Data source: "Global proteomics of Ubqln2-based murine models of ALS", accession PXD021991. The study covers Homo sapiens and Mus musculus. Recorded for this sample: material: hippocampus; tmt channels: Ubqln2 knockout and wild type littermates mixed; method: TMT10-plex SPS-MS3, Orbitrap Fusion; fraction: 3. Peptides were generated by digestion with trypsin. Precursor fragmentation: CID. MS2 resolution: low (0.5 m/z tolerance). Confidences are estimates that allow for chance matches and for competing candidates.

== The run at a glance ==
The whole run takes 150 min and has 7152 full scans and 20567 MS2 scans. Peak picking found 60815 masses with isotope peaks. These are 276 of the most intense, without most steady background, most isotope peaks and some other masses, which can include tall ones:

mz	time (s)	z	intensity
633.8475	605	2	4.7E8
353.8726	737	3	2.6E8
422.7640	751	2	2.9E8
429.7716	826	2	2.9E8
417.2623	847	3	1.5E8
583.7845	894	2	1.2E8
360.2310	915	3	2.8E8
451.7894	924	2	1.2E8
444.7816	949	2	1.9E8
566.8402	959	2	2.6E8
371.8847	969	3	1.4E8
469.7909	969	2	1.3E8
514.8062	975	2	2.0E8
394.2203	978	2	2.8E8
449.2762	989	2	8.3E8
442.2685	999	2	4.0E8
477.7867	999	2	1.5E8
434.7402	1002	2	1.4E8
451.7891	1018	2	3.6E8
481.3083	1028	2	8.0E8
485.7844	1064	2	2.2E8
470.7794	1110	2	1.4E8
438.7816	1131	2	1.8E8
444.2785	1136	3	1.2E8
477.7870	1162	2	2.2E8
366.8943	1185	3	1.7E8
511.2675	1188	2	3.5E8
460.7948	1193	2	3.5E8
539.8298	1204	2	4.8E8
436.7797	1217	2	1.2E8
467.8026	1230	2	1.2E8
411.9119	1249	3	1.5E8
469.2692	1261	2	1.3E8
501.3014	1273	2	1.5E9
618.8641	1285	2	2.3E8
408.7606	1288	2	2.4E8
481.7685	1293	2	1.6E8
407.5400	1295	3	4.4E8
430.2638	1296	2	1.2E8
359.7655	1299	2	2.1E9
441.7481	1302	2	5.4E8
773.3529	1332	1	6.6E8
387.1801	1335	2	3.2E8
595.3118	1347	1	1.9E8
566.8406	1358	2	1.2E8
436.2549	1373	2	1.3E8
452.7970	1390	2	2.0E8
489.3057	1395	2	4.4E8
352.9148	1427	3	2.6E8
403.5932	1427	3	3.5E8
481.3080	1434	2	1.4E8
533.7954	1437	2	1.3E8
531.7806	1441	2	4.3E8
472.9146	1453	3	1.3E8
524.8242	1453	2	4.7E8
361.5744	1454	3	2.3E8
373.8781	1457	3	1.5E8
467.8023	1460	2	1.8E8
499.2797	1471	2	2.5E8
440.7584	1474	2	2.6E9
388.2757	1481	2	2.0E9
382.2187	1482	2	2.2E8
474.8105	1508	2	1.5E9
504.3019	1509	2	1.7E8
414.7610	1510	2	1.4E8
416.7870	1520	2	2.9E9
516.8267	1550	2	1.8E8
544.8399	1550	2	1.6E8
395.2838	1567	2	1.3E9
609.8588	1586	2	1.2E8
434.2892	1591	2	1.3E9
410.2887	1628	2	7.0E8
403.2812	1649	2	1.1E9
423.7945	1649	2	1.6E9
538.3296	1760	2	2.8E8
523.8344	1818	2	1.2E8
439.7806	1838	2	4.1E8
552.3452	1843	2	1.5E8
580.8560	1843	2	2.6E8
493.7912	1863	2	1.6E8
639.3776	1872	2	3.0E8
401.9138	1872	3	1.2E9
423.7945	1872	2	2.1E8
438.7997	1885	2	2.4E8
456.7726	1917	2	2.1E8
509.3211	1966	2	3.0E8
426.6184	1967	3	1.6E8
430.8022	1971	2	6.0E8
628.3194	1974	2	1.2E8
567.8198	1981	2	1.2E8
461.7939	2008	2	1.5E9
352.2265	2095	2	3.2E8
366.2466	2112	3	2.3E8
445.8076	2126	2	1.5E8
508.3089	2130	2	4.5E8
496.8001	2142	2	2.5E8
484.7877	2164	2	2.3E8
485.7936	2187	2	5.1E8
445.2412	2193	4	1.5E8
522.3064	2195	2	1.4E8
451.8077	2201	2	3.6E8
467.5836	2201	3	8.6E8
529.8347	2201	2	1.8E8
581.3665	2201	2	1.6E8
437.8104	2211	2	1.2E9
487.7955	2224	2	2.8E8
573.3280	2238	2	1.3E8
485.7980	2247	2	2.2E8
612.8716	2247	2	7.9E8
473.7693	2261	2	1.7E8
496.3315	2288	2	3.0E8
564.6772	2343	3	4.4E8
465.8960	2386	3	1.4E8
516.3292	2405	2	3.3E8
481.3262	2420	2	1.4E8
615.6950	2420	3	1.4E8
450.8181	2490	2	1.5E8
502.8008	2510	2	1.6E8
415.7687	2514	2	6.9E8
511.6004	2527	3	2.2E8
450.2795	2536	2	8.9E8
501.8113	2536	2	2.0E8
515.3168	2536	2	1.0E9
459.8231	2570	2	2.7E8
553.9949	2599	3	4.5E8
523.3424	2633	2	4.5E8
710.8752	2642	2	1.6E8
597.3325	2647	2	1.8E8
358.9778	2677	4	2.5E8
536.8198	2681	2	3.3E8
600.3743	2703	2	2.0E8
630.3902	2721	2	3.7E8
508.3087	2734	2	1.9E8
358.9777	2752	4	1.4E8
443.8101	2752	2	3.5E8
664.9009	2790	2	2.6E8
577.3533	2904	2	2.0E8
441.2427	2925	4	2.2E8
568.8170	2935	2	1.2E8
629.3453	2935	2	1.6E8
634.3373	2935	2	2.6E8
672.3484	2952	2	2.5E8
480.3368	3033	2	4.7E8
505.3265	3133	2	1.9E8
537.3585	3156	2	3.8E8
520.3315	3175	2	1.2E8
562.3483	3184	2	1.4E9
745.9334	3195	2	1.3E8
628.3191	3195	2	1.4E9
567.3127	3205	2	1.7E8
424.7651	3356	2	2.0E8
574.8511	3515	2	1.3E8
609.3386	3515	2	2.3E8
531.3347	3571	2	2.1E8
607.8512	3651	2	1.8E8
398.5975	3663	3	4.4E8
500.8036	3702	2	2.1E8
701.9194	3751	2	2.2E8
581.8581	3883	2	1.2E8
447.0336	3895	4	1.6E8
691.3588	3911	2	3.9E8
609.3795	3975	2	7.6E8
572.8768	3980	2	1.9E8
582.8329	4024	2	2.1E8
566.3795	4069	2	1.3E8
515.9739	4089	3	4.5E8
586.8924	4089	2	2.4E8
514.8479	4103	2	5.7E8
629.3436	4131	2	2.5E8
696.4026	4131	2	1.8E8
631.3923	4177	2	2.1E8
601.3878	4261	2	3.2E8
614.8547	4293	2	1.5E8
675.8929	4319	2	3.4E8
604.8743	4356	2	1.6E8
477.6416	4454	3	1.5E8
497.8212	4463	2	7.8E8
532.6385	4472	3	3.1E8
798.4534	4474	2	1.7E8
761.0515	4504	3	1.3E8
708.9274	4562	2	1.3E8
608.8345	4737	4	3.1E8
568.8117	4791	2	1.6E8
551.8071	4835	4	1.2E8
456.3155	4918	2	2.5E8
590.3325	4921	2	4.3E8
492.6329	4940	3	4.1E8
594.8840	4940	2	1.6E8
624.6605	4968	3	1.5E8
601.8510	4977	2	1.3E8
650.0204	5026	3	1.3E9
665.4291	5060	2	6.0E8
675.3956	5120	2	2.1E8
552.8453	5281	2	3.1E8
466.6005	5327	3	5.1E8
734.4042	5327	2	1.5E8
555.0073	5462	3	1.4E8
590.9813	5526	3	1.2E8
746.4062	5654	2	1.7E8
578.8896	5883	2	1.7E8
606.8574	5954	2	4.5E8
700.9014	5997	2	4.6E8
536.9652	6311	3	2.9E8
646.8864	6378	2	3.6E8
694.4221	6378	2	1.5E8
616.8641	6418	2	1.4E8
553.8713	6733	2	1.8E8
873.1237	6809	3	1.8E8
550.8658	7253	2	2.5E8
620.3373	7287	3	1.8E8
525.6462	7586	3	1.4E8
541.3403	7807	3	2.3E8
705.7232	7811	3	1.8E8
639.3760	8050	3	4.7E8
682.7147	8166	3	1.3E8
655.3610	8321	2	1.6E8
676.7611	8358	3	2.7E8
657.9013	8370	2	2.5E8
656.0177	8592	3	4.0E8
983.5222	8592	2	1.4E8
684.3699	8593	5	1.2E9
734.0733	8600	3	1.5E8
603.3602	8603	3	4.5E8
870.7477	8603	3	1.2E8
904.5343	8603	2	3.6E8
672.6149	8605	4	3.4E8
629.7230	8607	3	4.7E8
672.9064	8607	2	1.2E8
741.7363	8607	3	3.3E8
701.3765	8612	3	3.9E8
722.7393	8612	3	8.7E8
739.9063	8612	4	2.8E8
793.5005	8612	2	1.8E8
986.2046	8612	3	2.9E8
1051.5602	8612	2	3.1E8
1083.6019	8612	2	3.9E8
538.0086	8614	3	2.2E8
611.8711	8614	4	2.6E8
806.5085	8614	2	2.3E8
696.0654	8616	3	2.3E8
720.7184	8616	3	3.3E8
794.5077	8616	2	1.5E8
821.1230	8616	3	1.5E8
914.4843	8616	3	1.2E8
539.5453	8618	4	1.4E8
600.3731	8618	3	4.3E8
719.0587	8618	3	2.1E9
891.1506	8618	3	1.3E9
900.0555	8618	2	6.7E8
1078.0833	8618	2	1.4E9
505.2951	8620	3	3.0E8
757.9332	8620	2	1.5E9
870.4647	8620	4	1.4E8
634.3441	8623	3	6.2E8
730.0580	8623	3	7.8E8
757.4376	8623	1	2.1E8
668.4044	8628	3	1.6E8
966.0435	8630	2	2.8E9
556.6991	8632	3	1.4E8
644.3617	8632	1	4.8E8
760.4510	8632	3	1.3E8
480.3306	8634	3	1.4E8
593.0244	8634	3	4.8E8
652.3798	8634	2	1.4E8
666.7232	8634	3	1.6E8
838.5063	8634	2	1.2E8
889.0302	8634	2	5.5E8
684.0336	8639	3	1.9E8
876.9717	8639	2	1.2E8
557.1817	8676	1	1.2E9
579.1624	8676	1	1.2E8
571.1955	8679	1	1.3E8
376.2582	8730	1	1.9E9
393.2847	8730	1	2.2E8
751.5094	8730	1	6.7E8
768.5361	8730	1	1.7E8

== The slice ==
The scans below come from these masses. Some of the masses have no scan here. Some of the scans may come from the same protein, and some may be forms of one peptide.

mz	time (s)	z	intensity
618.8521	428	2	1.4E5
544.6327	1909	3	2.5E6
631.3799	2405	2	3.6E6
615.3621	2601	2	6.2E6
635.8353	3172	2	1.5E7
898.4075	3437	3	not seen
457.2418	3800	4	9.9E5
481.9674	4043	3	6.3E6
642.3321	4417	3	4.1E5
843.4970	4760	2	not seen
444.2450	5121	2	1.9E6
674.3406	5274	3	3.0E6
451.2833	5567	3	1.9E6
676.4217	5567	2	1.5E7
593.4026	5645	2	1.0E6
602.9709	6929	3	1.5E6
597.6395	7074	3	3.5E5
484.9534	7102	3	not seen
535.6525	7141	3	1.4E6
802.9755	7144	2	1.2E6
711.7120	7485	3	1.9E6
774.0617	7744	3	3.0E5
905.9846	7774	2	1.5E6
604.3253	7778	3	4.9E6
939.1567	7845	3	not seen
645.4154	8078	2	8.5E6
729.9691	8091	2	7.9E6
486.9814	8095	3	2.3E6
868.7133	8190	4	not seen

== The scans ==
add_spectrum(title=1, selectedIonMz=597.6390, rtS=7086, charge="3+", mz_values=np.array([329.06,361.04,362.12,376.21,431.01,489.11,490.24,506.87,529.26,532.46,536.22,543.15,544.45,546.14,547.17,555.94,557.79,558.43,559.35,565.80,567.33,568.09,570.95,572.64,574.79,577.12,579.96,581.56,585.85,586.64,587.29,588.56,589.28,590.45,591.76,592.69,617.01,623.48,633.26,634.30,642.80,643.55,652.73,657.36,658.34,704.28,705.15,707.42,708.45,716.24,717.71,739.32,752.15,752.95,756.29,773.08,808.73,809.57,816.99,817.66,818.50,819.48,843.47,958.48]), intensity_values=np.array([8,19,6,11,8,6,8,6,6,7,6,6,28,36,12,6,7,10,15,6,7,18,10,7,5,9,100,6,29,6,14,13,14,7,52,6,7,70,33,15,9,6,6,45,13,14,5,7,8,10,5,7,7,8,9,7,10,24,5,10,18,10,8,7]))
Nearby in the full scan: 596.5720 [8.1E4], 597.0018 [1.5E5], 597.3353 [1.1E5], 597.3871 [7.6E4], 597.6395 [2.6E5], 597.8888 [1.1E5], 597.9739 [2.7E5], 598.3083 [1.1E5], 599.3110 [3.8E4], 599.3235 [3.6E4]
ID: (tmt)-TNLVWDEASGQWR (0.99)
From: Ribosome biogenesis regulatory protein homolog (Rrs1, Q9CYH6)
Ion assignments: y2 = 361.04, y2 M+1 = 362.12, y3 = 489.11, b7²⁺ = 544.45, y4 = 546.14, y4 M+1 = 547.17, b3 = 558.43, y9²⁺ = 568.09, b8-H2O²⁺ = 570.95, b8²⁺ = 579.96, parent-H2O³⁺ = 591.76, b9²⁺ = 623.48, y5 = 633.26, y5 M+1 = 634.30, b10-H2O²⁺ = 642.80, b4 = 657.36, b4 M+1 = 658.34, y6 = 704.28, y6 M+1 = 705.15, b12²⁺ = 808.73, b5 = 843.47, b6 = 958.48

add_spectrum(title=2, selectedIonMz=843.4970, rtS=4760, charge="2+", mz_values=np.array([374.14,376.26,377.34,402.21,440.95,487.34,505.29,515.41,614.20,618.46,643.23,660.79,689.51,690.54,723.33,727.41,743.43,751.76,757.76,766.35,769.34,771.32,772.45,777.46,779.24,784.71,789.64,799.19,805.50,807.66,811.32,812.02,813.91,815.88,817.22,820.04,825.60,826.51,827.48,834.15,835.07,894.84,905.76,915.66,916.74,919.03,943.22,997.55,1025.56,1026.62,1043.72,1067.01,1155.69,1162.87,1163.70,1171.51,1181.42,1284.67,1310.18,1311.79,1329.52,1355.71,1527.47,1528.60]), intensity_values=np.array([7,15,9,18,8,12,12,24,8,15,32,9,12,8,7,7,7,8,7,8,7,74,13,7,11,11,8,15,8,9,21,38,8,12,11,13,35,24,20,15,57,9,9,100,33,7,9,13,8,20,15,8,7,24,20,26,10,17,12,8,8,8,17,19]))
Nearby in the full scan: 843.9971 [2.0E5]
ID: (tmt)-TALQQPEAIEK(tmt) (0.99)
From: Dual specificity calcium/calmodulin-dependent 3',5'-cyclic nucleotide phosphodiesterase 1C (Pde1c, Q64338)
Ion assignments: a2 = 374.14, y1 = 376.26, b2 = 402.21, a3 = 487.34, y2 = 505.29, b3 = 515.41, y3 = 618.46, b4 = 643.23, y4 = 689.51, a5 = 743.43, b5 = 771.32, b5 M+1 = 772.45, y6 = 915.66, y6 M+1 = 916.74, b7 = 997.55, y7-H2O = 1025.56, y7-NH3 = 1026.62, y7 = 1043.72, y8 = 1171.51, y9 = 1284.67, y10 = 1355.71

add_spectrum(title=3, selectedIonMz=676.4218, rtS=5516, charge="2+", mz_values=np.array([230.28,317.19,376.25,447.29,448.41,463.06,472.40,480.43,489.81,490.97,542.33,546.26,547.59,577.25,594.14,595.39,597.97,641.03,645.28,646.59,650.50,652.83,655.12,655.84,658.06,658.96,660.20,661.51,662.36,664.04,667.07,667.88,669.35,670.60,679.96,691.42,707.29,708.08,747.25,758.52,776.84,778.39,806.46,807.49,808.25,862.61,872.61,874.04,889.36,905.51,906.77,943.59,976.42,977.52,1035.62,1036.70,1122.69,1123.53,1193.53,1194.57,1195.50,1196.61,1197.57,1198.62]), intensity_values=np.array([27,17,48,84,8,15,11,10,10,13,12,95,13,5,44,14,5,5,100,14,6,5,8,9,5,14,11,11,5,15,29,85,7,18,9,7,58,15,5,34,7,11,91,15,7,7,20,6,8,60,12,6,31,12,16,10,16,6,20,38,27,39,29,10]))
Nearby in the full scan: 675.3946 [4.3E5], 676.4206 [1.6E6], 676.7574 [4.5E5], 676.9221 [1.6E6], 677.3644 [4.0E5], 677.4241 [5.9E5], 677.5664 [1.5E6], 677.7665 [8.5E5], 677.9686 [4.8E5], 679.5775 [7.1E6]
ID: (tmt)-SYNLVVAK(tmt) (0.99)
From: Band 4.1-like protein 2 (Epb41l2, O70318)
Ion assignments: b1 = 317.19, y1 = 376.25, y2 = 447.29, y2 M+1 = 448.41, y3 = 546.26, b3-NH3 = 577.25, b3 = 594.14, y4 = 645.28, parent-H2O²⁺ = 667.88, b4 = 707.29, y5 = 758.52, b5 = 806.46, b5 M+1 = 807.49, y6 = 872.61, b6 = 905.51, b7 = 976.42, b7 M+1 = 977.52, y7 = 1035.62, y7 M+1 = 1036.70

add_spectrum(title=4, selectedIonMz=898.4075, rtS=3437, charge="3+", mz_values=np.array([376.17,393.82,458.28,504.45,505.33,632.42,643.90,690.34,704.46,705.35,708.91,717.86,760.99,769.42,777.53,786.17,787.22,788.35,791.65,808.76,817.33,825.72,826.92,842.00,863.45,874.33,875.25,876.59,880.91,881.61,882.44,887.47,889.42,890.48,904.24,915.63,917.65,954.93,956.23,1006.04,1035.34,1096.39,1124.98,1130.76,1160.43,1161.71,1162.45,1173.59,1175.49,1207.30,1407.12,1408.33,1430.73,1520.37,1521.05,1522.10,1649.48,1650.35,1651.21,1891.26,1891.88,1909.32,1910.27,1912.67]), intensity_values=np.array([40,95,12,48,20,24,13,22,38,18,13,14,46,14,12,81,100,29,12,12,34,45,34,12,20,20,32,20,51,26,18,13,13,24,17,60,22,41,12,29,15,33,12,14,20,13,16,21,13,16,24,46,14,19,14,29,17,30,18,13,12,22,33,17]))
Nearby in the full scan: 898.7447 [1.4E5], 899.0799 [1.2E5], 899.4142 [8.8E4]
ID: (tmt)-EEQEEC(cam)DEELEEEPGQGAK(tmt) (0.99)
From: Band 4.1-like protein 2 (Epb41l2, O70318)
Ion assignments: y1 = 376.17, y6²⁺ = 393.82, y7²⁺ = 458.28, y3 = 504.45, y3 M+1 = 505.33, y4 = 632.42, y10²⁺ = 643.90, b9²⁺ = 704.46, b10²⁺ = 760.99, y6-NH3 = 769.42, y6 = 786.17, b11²⁺ = 825.72, b5 = 874.33, b12-H2O²⁺ = 880.91, y7 = 915.63, y9 = 1173.59, b11 = 1649.48

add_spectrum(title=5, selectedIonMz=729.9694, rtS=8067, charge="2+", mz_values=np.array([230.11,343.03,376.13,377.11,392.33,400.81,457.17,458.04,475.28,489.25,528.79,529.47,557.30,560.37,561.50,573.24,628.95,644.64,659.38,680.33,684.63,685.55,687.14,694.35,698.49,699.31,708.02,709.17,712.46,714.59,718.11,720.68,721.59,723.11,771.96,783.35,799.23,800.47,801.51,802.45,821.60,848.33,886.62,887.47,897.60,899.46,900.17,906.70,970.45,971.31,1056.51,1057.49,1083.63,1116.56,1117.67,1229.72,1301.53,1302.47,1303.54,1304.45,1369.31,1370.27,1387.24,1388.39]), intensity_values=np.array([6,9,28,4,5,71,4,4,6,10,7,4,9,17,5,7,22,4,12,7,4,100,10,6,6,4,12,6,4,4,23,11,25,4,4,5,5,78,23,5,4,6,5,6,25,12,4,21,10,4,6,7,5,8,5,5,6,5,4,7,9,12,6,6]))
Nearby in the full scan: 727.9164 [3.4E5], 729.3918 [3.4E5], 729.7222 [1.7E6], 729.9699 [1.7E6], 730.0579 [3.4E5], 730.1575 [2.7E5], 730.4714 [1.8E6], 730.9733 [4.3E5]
ID: (tmt)-LTENLVALK(tmt) (0.99)
From: Cyclin-dependent kinase 18 (Cdk18, Q04899) (or a close relative)
Ion assignments: b1 = 343.03, y1 = 376.13, y1 M+1 = 377.11, y2 = 489.25, y3 = 560.37, y3 M+1 = 561.50, b3 = 573.24, y4 = 659.38, b4 = 687.14, parent-H2O²⁺ = 720.68, b5-NH3 = 783.35, b5 = 800.47, b5 M+1 = 801.51, y6 = 886.62, b6 = 899.46, b7 = 970.45, b7 M+1 = 971.31, b8 = 1083.63, y8 = 1116.56, y8 M+1 = 1117.67

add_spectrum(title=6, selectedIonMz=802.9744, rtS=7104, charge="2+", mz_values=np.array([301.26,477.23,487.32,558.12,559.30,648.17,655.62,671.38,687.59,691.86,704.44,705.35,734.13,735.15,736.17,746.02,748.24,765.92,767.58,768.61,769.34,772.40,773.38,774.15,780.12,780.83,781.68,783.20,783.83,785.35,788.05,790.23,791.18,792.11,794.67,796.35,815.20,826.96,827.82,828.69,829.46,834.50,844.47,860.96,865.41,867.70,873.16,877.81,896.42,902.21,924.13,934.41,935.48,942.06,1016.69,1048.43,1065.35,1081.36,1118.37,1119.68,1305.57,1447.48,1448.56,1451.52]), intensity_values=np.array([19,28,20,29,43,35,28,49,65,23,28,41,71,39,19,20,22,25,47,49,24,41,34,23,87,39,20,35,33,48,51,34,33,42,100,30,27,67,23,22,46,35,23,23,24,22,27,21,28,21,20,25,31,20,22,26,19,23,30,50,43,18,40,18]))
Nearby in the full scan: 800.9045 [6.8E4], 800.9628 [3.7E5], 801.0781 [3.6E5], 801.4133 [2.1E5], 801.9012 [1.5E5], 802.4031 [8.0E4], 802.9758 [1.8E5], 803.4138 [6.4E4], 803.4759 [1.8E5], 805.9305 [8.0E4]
ID: (tmt)-AWAITEGGITK(tmt) (0.98)
From: a variant or close relative of E3 ubiquitin-protein ligase TRIM9 (Trim9, Q8C7M3)
Ion assignments: b1 = 301.26, y2 = 477.23, b2 = 487.32, b3 = 558.12, b4 = 671.38, y5 = 704.44, b5 = 772.40, y7 = 934.41, y9 = 1118.37

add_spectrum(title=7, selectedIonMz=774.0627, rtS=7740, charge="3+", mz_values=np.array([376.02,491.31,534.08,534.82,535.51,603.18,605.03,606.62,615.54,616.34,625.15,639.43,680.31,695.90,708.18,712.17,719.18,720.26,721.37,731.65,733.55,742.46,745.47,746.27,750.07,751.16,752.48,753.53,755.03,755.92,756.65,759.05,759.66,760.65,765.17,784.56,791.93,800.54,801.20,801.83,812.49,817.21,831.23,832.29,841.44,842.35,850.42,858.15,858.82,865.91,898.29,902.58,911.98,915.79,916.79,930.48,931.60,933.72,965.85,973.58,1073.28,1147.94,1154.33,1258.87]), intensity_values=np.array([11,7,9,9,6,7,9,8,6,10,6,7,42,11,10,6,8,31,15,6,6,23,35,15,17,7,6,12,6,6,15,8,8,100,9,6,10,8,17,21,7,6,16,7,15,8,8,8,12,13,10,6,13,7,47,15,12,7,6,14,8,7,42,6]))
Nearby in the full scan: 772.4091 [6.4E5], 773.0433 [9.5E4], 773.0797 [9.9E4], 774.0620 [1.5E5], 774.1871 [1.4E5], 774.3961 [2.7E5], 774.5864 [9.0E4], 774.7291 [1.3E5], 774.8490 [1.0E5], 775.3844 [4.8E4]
ID: (tmt)-FIDDPIHYQMAPGDDK(tmt) (0.99)
From: Solute carrier organic anion transporter family member 1C1 (Slco1c1, Q9ERB5)
Ion assignments: y1 = 376.02, y2 = 491.31, b9²⁺ = 680.31, y10²⁺ = 695.90, b4 = 720.26, b4 M+1 = 721.37, b10²⁺ = 745.47, y11²⁺ = 752.48, y5 = 760.65, y12-H2O²⁺ = 791.93, y12²⁺ = 801.20, b5 = 817.21, y6 = 831.23, y6 M+1 = 832.29, y13²⁺ = 858.82, b6 = 930.48

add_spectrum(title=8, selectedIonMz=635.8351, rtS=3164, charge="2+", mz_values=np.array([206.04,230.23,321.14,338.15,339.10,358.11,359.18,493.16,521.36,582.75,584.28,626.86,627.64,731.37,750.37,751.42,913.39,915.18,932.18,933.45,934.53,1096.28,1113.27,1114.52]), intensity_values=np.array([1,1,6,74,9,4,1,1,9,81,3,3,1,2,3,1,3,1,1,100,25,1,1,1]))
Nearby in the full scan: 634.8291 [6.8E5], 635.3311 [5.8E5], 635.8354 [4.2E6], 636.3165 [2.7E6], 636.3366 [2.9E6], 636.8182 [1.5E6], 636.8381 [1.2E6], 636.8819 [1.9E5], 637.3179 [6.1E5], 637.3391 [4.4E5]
ID: (tmt)-QYPLSDYR (0.99)
From: Membrane-associated guanylate kinase, WW and PDZ domain-containing protein 2 (Magi2, Q9WVQ1)
Ion assignments: y2-NH3 = 321.14, y2 = 338.15, b1 = 358.11, b1 M+1 = 359.18, b2 = 521.36, parent-H2O²⁺ = 626.86, b4 = 731.37, y6 = 750.37, y6 M+1 = 751.42, y7 = 913.39, b6 = 933.45, b6 M+1 = 934.53

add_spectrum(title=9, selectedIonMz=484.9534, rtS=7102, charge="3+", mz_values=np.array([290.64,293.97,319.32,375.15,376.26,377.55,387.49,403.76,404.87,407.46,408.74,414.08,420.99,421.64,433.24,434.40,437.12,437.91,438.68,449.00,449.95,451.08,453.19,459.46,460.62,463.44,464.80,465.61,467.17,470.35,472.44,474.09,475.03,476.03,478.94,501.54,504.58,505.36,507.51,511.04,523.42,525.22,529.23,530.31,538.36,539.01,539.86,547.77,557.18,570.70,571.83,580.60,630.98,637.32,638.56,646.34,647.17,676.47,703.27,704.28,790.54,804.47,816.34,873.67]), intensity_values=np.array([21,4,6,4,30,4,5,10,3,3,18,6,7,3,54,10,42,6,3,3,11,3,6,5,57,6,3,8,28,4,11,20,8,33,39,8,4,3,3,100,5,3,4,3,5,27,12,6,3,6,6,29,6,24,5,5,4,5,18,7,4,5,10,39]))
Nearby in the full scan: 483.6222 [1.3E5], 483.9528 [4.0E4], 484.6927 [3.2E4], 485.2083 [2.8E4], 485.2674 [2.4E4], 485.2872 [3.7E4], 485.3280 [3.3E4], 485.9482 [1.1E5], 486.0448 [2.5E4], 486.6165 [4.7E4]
ID: (tmt)-ASLSDIGFGK(tmt) (0.98)
From: Cyclin-dependent kinase 18 (Cdk18, Q04899)
Ion assignments: y3²⁺ = 290.64, y1 = 376.26, b6²⁺ = 408.74, y2 = 433.24, y2 M+1 = 434.40, b7²⁺ = 437.12, parent-H2O³⁺ = 478.94, b8²⁺ = 511.04, y4 = 637.32, b5 = 703.27, b5 M+1 = 704.28, b6 = 816.34, b7 = 873.67

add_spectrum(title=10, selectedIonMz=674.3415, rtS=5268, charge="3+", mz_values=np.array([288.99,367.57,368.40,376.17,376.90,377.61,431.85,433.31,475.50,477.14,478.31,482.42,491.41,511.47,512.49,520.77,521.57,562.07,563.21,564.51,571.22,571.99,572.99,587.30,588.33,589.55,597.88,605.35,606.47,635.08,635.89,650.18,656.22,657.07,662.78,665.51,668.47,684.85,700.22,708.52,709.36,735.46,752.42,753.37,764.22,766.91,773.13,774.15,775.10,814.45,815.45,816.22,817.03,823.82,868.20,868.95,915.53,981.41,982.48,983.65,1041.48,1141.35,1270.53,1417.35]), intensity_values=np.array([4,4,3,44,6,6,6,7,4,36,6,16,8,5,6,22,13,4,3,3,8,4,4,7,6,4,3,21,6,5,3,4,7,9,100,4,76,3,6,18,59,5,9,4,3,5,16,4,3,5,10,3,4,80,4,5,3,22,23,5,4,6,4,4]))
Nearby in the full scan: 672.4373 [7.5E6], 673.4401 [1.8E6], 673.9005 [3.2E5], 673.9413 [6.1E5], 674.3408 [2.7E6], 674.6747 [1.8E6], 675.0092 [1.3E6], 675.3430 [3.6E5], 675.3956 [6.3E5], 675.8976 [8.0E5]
ID: (tmt)-DYSDGTIC(cam)QFQTK(tmt) (0.99)
From: Golgin subfamily A member 7B (GOLGA7B, Q9D428)
Ion assignments: y1 = 376.17, y2 = 477.14, y2 M+1 = 478.31, b7-H2O²⁺ = 482.42, y6²⁺ = 520.77, b8²⁺ = 571.22, y3-H2O = 587.30, y3 = 605.35, y3 M+1 = 606.47, y9²⁺ = 656.22, parent-H2O³⁺ = 668.47, b10²⁺ = 708.52, y4-NH3 = 735.46, y4 = 752.42, y4 M+1 = 753.37, b11²⁺ = 773.13, b12²⁺ = 823.82, b6 = 868.20, b7 = 981.41, b8 = 1141.35

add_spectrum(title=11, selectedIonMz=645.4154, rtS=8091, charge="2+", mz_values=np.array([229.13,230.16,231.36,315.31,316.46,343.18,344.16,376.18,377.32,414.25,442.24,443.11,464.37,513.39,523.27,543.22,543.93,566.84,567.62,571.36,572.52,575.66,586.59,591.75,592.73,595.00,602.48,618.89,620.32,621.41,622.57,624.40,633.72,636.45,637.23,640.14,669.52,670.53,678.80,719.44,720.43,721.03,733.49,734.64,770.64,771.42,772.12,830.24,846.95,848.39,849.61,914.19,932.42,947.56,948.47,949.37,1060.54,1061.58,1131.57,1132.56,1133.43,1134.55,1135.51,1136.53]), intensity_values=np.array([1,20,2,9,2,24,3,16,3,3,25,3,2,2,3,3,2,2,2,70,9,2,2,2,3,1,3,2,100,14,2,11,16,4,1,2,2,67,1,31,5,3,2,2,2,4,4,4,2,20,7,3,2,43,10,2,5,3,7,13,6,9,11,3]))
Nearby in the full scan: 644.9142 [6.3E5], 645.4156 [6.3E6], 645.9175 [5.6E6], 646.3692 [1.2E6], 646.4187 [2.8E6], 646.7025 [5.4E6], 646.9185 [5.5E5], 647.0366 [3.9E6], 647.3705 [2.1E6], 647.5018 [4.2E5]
ID: (tmt)-IVEVPFK(tmt) (0.90)
From: GMP reductase 2 (Gmpr2, Q99L27)
Ion assignments: a1 = 315.31, b1 = 343.18, y1 = 376.18, y1 M+1 = 377.32, a2 = 414.25, b2 = 442.24, b2 M+1 = 443.11, y2 = 523.27, a3 = 543.22, b3 = 571.36, b3 M+1 = 572.52, y3 = 620.32, y3 M+1 = 621.41, parent-H2O²⁺ = 636.45, b4 = 670.53, y4 = 719.44, y4 M+1 = 720.43, y5 = 848.39, y6 = 947.56, y6 M+1 = 948.47

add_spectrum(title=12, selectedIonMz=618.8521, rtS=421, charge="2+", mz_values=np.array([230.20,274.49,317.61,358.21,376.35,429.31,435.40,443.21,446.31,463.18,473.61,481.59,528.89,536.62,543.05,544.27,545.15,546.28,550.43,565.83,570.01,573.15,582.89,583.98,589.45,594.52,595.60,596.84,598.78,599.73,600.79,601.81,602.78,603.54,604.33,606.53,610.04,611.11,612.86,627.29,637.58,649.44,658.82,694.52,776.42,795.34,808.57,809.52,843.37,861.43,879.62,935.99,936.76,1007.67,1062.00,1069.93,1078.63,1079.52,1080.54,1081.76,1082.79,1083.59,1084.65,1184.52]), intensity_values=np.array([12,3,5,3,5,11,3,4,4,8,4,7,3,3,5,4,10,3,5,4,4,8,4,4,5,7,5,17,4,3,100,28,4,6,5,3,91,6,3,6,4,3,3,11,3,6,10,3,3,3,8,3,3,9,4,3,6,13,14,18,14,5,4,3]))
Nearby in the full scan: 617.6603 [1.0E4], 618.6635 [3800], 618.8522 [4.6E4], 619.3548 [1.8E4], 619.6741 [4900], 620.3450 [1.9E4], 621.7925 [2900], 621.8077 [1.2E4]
ID: (tmt)-AQNGSSSK(tmt) (0.99)
From: Sickle tail protein (Skt, A2AQ25) (or a close relative)
Ion assignments: y1 = 376.35, b2 = 429.31, y2-NH3 = 446.31, y3 = 550.43, b4 = 600.79, b4 M+1 = 601.81, parent-H2O²⁺ = 610.04, y4 = 637.58, y5 = 694.52, y6 = 808.57, y6 M+1 = 809.52, b7 = 861.43

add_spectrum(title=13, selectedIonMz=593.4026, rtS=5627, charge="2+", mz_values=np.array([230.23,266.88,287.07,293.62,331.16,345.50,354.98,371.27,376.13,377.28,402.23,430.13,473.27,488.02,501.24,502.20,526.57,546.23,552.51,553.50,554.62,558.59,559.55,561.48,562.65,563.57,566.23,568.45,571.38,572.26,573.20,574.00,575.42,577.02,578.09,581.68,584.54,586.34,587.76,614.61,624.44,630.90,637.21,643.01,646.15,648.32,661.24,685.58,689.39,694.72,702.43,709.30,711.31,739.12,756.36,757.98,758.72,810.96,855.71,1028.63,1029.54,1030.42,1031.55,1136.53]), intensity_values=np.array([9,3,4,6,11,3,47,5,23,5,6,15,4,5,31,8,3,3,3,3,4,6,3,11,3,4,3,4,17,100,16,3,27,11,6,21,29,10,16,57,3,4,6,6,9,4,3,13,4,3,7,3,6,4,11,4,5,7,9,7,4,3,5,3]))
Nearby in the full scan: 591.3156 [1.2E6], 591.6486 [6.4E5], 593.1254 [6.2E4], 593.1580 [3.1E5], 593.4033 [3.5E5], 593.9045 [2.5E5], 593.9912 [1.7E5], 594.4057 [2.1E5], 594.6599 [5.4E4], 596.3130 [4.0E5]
ID: (tmt)-TVAIPVK(tmt) (0.98)
From: Transmembrane protein 132E (Tmem132e, Q6IEE6)
Ion assignments: b1 = 331.16, y1 = 376.13, y1 M+1 = 377.28, a2 = 402.23, b2 = 430.13, a3 = 473.27, b3 = 501.24, b3 M+1 = 502.20, y3 = 572.26, y3 M+1 = 573.20, parent-H2O²⁺ = 584.54, a4 = 586.34, b4 = 614.61, y4 = 685.58, b5 = 711.31, y5 = 756.36, y6 = 855.71

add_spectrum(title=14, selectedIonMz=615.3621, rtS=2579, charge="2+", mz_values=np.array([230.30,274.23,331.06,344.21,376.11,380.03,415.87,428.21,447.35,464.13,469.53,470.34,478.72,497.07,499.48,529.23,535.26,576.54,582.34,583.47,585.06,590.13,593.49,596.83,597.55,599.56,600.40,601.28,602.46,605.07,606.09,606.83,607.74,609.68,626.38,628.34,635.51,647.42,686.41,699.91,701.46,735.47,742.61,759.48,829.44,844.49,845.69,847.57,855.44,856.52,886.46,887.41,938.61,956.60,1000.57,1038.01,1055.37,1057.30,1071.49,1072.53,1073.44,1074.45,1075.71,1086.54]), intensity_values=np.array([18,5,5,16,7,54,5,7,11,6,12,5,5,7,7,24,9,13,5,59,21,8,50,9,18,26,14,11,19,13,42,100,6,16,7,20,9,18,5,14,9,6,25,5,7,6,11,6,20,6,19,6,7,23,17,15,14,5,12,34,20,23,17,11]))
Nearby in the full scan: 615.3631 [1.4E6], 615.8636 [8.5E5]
ID: (tmt)-NGQVNLTVR (0.99)
From: Membrane-associated guanylate kinase, WW and PDZ domain-containing protein 2 (Magi2, Q9WVQ1)
Ion assignments: y2 = 274.23, b1 = 344.21, b3 = 529.23, y5 = 602.46, parent-H2O²⁺ = 606.83, b4 = 628.34, y6 = 701.46, y7 = 829.44, b6 = 855.44, b6 M+1 = 856.52, y8 = 886.46, y8 M+1 = 887.41, b7-H2O = 938.61, b7 = 956.60

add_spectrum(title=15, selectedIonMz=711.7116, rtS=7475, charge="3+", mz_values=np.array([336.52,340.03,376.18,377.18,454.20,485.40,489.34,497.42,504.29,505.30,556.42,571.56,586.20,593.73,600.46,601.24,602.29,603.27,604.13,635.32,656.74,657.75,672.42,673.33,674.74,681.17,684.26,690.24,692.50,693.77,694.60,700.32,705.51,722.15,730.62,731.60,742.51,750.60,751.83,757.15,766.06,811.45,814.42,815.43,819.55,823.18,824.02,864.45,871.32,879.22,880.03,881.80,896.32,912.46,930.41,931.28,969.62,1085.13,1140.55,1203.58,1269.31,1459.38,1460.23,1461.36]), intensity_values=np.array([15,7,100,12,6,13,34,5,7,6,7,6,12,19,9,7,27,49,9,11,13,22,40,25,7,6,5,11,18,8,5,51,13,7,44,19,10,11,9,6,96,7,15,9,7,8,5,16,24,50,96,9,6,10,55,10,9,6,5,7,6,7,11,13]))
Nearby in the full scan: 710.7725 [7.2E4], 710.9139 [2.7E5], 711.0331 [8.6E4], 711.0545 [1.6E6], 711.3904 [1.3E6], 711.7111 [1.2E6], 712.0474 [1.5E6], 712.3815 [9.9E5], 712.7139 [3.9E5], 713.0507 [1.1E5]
ID: (tmt)-GQDPDSTPLENFNIK(tmt) (0.99)
From: Disheveled-associated activator of morphogenesis 1 (Daam1, Q8BPM0)
Ion assignments: y1 = 376.18, y1 M+1 = 377.18, y2 = 489.34, y6²⁺ = 497.42, y8²⁺ = 602.29, y3 = 603.27, y3 M+1 = 604.13, b10²⁺ = 635.32, b11²⁺ = 692.50, y4 = 750.60, b12²⁺ = 766.06, b6-H2O = 811.45, b13²⁺ = 823.18, y5 = 864.45, b14²⁺ = 879.22, b7-H2O = 912.46, b7 = 930.41, b7 M+1 = 931.28, b9 = 1140.55, y8 = 1203.58

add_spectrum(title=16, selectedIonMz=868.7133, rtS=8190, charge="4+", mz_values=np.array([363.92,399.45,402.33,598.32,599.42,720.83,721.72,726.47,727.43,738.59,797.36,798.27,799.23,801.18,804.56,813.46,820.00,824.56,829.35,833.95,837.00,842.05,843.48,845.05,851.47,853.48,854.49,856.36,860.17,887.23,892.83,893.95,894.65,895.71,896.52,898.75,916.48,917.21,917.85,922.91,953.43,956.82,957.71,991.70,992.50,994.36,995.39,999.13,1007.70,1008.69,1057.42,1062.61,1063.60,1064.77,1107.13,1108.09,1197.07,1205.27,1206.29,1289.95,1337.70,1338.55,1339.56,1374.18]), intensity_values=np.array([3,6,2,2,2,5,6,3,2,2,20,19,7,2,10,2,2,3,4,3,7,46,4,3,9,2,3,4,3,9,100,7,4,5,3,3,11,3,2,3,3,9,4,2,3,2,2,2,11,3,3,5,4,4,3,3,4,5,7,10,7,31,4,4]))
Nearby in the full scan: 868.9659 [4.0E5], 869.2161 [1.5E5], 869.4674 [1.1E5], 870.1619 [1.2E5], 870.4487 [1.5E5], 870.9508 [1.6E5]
ID: (tmt)-TAPVQAPPAPVTVTETPEPAMPSGVYRPPGAR selected as M+1 (0.30)
From: Protein CDV3 (Cdv3, Q4VAA2), if the peptide is right
Ion assignments: b2 = 402.33, b4 = 598.32, b5 = 726.47, b6 = 797.36, b7 = 894.65, y18²⁺ = 956.82, b9 = 1062.61, y21²⁺ = 1107.13, y23²⁺ = 1205.27, y26²⁺ = 1337.70

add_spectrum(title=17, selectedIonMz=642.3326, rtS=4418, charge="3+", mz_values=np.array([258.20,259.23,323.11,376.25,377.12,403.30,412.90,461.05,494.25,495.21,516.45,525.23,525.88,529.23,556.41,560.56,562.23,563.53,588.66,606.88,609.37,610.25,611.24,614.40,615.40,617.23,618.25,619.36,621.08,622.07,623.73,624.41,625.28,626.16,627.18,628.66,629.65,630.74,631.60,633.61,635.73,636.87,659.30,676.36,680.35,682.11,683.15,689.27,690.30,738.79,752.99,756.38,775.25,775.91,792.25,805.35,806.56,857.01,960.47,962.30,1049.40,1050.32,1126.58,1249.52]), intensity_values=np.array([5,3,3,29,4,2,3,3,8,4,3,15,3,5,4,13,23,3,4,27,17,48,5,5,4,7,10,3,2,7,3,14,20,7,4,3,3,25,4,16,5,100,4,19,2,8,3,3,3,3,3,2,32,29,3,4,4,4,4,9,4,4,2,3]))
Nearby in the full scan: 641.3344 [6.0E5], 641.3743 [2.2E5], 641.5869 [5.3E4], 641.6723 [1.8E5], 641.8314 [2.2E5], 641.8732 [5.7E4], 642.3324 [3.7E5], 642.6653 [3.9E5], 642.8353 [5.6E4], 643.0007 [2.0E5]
ID: (tmt)-TYPNSQEAENWK(tmt) (0.99)
From: Microtubule-actin cross-linking factor 1, isoforms 1/2/3/4 (Macf1, Q9QXZ0)
Ion assignments: y1 = 376.25, y1 M+1 = 377.12, b2 = 494.25, b7²⁺ = 525.23, b8²⁺ = 560.56, y2 = 562.23, b9²⁺ = 625.28, y3 = 676.36, b11²⁺ = 775.25, b5 = 792.25, y4 = 805.35, b7 = 1049.40, b9 = 1249.52

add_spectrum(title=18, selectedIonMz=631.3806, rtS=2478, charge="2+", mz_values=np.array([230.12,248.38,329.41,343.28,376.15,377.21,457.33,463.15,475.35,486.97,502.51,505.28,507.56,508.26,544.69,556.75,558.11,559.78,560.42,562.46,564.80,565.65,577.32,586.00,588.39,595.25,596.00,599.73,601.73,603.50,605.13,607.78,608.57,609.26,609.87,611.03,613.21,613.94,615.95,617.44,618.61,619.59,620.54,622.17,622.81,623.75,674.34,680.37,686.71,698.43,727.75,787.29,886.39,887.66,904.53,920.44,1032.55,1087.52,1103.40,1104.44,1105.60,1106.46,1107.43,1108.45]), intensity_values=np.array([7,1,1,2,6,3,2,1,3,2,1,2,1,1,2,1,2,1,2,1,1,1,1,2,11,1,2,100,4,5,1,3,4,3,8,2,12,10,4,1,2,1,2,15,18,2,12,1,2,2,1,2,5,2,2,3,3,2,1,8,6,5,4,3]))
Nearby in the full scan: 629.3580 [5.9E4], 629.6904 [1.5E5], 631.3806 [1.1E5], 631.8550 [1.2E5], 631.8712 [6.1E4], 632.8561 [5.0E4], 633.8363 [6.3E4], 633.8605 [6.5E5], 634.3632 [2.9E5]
ID: (tmt)-TGNGDIVK(tmt) (0.95)
From: Diacylglycerol kinase iota (Dgki, D3YWQ0)
Ion assignments: y1 = 376.15, y2 = 475.35, y3 = 588.39, parent-H2O²⁺ = 622.17, b5 = 674.34, b6 = 787.29, b7 = 886.39

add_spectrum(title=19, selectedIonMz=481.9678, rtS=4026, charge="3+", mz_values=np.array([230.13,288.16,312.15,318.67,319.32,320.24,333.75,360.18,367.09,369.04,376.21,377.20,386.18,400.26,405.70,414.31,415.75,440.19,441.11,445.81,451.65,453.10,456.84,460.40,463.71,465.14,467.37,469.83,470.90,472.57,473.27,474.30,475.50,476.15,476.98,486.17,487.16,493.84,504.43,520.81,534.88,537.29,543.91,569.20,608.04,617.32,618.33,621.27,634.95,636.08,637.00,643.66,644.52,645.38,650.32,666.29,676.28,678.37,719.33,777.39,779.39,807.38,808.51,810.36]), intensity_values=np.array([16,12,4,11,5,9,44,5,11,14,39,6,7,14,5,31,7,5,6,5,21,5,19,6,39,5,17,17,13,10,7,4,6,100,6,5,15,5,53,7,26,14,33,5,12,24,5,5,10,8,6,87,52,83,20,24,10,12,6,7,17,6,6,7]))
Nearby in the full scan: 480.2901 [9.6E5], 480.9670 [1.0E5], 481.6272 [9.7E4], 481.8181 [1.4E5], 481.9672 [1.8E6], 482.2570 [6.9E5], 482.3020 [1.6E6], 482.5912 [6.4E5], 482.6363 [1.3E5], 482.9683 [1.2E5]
ID: (tmt)-RPALC(cam)IQK(tmt) (0.99)
From: Small G protein signaling modulator 1 (Sgsm1, Q8BPQ7)
Ion assignments: y1 = 376.21, y1 M+1 = 377.20, b1 = 386.18, b5²⁺ = 414.31, y5²⁺ = 445.81, parent-H2O³⁺ = 476.15, y2 = 504.43, b7²⁺ = 534.88, b3-NH3 = 537.29, y3 = 617.32, y3 M+1 = 618.33, y4 = 777.39

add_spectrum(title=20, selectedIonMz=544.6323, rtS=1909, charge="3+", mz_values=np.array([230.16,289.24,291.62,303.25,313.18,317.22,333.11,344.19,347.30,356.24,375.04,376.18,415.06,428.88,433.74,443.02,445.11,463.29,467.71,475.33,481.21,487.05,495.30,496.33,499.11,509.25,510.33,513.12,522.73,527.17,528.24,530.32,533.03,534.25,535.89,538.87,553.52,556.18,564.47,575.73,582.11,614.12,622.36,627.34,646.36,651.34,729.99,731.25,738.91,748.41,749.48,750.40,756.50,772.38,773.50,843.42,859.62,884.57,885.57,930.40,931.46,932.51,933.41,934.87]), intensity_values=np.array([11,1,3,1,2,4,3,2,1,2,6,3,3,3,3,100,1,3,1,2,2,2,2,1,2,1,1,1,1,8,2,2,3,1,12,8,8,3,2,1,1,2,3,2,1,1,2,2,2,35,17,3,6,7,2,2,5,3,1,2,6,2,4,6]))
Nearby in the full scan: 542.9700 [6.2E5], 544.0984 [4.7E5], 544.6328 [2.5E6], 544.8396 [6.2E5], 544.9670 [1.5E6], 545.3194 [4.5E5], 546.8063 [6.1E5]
ID: (ac)-MESHK(tmt)PSTSK(tmt) (0.99)
From: Transmembrane protein 126A (Tmem126a, Q9D8Y1)
Ion assignments: b5²⁺ = 443.02, y2 = 463.29, b4 = 527.17, b4 M+1 = 528.24, y6²⁺ = 553.52, y5 = 748.41, y5 M+1 = 749.48, b5 = 884.57, b5 M+1 = 885.57

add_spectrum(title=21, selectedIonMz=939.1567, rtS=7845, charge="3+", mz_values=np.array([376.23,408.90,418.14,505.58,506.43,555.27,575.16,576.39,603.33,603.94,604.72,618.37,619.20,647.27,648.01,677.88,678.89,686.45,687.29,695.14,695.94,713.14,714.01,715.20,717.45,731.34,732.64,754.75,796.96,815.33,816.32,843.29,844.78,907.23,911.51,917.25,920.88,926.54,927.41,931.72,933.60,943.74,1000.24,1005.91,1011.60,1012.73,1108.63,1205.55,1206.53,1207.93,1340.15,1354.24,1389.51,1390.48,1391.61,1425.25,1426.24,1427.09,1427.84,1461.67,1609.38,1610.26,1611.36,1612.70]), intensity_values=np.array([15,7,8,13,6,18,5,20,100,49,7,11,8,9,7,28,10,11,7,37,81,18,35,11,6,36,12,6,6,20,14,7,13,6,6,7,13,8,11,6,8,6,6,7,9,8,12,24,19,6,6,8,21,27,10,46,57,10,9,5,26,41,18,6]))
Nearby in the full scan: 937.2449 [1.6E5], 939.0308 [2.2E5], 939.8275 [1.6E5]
ID: (tmt)-C(cam)PPEEPASAWAPSPPPVPAPSSK(tmt) selected as M+1 (0.90)
From: Sickle tail protein (Skt, A2AQ25)
Ion assignments: y1 = 376.23, y10²⁺ = 603.33, y4 = 647.27, b10²⁺ = 677.88, y12-H2O²⁺ = 686.45, y12²⁺ or b4-H2O = 695.14, b4 or b11²⁺ = 713.14, y13²⁺ = 731.34, y6 = 815.33, b14-H2O²⁺ = 844.78, b17²⁺ = 1000.24, y8 = 1011.60, y9 = 1108.63, y10 = 1205.55, y10 M+1 = 1206.53, b10 = 1354.24, y12 = 1389.51, b11 = 1425.25, b13 = 1609.38

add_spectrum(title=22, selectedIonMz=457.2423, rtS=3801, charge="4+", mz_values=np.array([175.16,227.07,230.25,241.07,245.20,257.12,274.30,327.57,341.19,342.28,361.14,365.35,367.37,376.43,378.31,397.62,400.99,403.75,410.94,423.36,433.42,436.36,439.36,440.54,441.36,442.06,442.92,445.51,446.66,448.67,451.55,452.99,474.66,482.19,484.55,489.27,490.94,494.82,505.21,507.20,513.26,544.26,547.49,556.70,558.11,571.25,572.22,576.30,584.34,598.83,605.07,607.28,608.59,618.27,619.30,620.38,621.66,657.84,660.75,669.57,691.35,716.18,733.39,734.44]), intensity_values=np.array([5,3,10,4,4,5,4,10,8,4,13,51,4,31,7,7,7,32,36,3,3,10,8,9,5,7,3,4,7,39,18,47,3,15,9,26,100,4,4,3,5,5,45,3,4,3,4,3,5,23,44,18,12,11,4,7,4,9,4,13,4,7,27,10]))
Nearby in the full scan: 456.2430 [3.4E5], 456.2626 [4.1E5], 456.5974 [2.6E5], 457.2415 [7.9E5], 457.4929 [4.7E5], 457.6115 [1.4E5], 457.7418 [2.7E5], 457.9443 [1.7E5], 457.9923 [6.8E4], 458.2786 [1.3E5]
ID: (tmt)-MQEDLC(cam)HVAHK(tmt) (0.99)
From: Oxysterol-binding protein-related protein 3 (Osbpl3, Q9DBS9)
Ion assignments: y6³⁺ = 327.57, b1 = 361.14, y7³⁺ = 365.35, y1 = 376.43, y8³⁺ = 403.75, y5²⁺ = 410.94, parent-H2O⁴⁺ = 452.99, b10³⁺ = 484.55, b2 = 489.27, y6²⁺ = 490.94, y2 = 513.26, y7²⁺ = 547.49, b7²⁺ = 572.22, y3 = 584.34, y8²⁺ = 605.07, b3 = 618.27, b3 M+1 = 619.30, y9²⁺ = 669.57, b4 or y10²⁺ = 733.39

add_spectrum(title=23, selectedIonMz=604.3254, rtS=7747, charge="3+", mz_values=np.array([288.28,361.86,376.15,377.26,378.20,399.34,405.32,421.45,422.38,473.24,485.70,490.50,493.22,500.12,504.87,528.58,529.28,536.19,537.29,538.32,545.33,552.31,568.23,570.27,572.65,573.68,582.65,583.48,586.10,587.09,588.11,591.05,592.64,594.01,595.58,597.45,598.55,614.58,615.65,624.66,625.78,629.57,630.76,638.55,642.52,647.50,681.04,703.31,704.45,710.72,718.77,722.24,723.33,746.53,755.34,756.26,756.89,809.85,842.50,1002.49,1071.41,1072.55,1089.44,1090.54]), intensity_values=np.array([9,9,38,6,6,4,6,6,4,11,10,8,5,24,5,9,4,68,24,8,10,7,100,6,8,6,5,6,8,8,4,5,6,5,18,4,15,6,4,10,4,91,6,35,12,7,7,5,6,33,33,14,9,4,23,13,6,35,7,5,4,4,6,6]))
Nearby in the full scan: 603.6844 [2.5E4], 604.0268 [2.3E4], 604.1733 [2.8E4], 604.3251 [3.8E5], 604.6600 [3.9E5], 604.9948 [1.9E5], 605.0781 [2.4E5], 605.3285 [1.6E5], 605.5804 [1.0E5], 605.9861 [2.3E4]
ID: (tmt)-EIVAISC(cam)SWC(cam)K(tmt) (0.99)
From: Diacylglycerol kinase iota (Dgki, D3YWQ0) (or a close relative)
Ion assignments: y3²⁺ = 361.86, y1 = 376.15, y1 M+1 = 377.26, b5²⁺ = 378.20, y5²⁺ = 485.70, y6²⁺ = 528.58, y2 = 536.19, y2 M+1 = 537.29, b8²⁺ = 545.33, parent-H2O³⁺ = 598.55, b9-H2O²⁺ = 629.57, b9²⁺ = 638.55, b10²⁺ = 718.77, y3 = 722.24, b5 = 755.34, b5 M+1 = 756.26, b6 = 842.50, b7 = 1002.49, b8 = 1089.44

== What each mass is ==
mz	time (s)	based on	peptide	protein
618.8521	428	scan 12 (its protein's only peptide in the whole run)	(tmt)-AQNGSSSK(tmt)	Skt (or a close relative) (rests on one peptide)
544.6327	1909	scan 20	(ac)-MESHK(tmt)PSTSK(tmt)	Tmem126a
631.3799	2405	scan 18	(tmt)-TGNGDIVK(tmt)	Dgki
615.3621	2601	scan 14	(tmt)-NGQVNLTVR	Magi2
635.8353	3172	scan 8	(tmt)-QYPLSDYR	Magi2
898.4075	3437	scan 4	(tmt)-EEQEEC(cam)DEELEEEPGQGAK(tmt)	Epb41l2
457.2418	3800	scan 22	(tmt)-MQEDLC(cam)HVAHK(tmt)	Osbpl3
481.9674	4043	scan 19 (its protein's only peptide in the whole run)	(tmt)-RPALC(cam)IQK(tmt)	Sgsm1 (rests on one peptide)
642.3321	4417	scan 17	(tmt)-TYPNSQEAENWK(tmt)	Macf1
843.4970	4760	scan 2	(tmt)-TALQQPEAIEK(tmt)	Pde1c
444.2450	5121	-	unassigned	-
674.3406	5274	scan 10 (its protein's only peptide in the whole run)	(tmt)-DYSDGTIC(cam)QFQTK(tmt)	GOLGA7B (rests on one peptide)
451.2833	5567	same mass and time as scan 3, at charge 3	(tmt)-SYNLVVAK(tmt)	Epb41l2
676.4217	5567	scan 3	(tmt)-SYNLVVAK(tmt)	Epb41l2
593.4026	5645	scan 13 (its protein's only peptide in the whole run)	(tmt)-TVAIPVK(tmt)	Tmem132e (rests on one peptide)
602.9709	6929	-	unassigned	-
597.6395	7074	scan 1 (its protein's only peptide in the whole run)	(tmt)-TNLVWDEASGQWR	Rrs1 (rests on one peptide)
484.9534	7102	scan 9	(tmt)-ASLSDIGFGK(tmt)	Cdk18
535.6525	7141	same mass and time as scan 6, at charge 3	(tmt)-AWAITEGGITK(tmt)	a variant or close relative of Trim9
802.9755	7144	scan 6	(tmt)-AWAITEGGITK(tmt)	a variant or close relative of Trim9
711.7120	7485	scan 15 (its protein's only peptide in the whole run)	(tmt)-GQDPDSTPLENFNIK(tmt)	Daam1 (rests on one peptide)
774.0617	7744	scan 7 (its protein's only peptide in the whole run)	(tmt)-FIDDPIHYQMAPGDDK(tmt)	Slco1c1 (rests on one peptide)
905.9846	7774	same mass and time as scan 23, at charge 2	(tmt)-EIVAISC(cam)SWC(cam)K(tmt)	Dgki (or a close relative)
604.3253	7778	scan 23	(tmt)-EIVAISC(cam)SWC(cam)K(tmt)	Dgki (or a close relative)
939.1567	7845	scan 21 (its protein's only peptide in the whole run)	(tmt)-C(cam)PPEEPASAWAPSPPPVPAPSSK(tmt) selected as M+1	Skt (rests on one peptide)
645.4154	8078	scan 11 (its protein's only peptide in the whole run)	(tmt)-IVEVPFK(tmt)	Gmpr2 (rests on one peptide)
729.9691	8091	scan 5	(tmt)-LTENLVALK(tmt)	Cdk18 (or a close relative)
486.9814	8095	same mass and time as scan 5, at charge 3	(tmt)-LTENLVALK(tmt)	Cdk18 (or a close relative)
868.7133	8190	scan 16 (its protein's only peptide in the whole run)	(tmt)-TAPVQAPPAPVTVTETPEPAMPSGVYRPPGAR selected as M+1 (only a guess)	Cdv3, if the peptide is right (rests on one peptide)

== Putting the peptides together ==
- Scans 3 and 4: 2 peptides of Band 4.1-like protein 2 (Epb41l2, O70318). These scans cover residues 86-93 and 751-769 of its 988 residues.
- Scans 5 and 9: 2 peptides of Cyclin-dependent kinase 18 (Cdk18, Q04899). These scans cover residues 108-117 and 142-150 of its 451 residues. 1 of the peptides could also come from a close relative.
- Scans 8 and 14: 2 peptides of Membrane-associated guanylate kinase, WW and PDZ domain-containing protein 2 (Magi2, Q9WVQ1). These scans cover residues 850-858 and 1123-1130 of its 1275 residues.
- Scans 12 and 21: 2 peptides of Sickle tail protein (Skt, A2AQ25). These scans cover residues 1101-1123 and 1929-1936 of its 1946 residues. 1 of the peptides could also come from a close relative.
- Scans 18 and 23: 2 peptides of Diacylglycerol kinase iota (Dgki, D3YWQ0). These scans cover residues 275-285 and 954-961 of its 1050 residues. 1 of the peptides could also come from a close relative.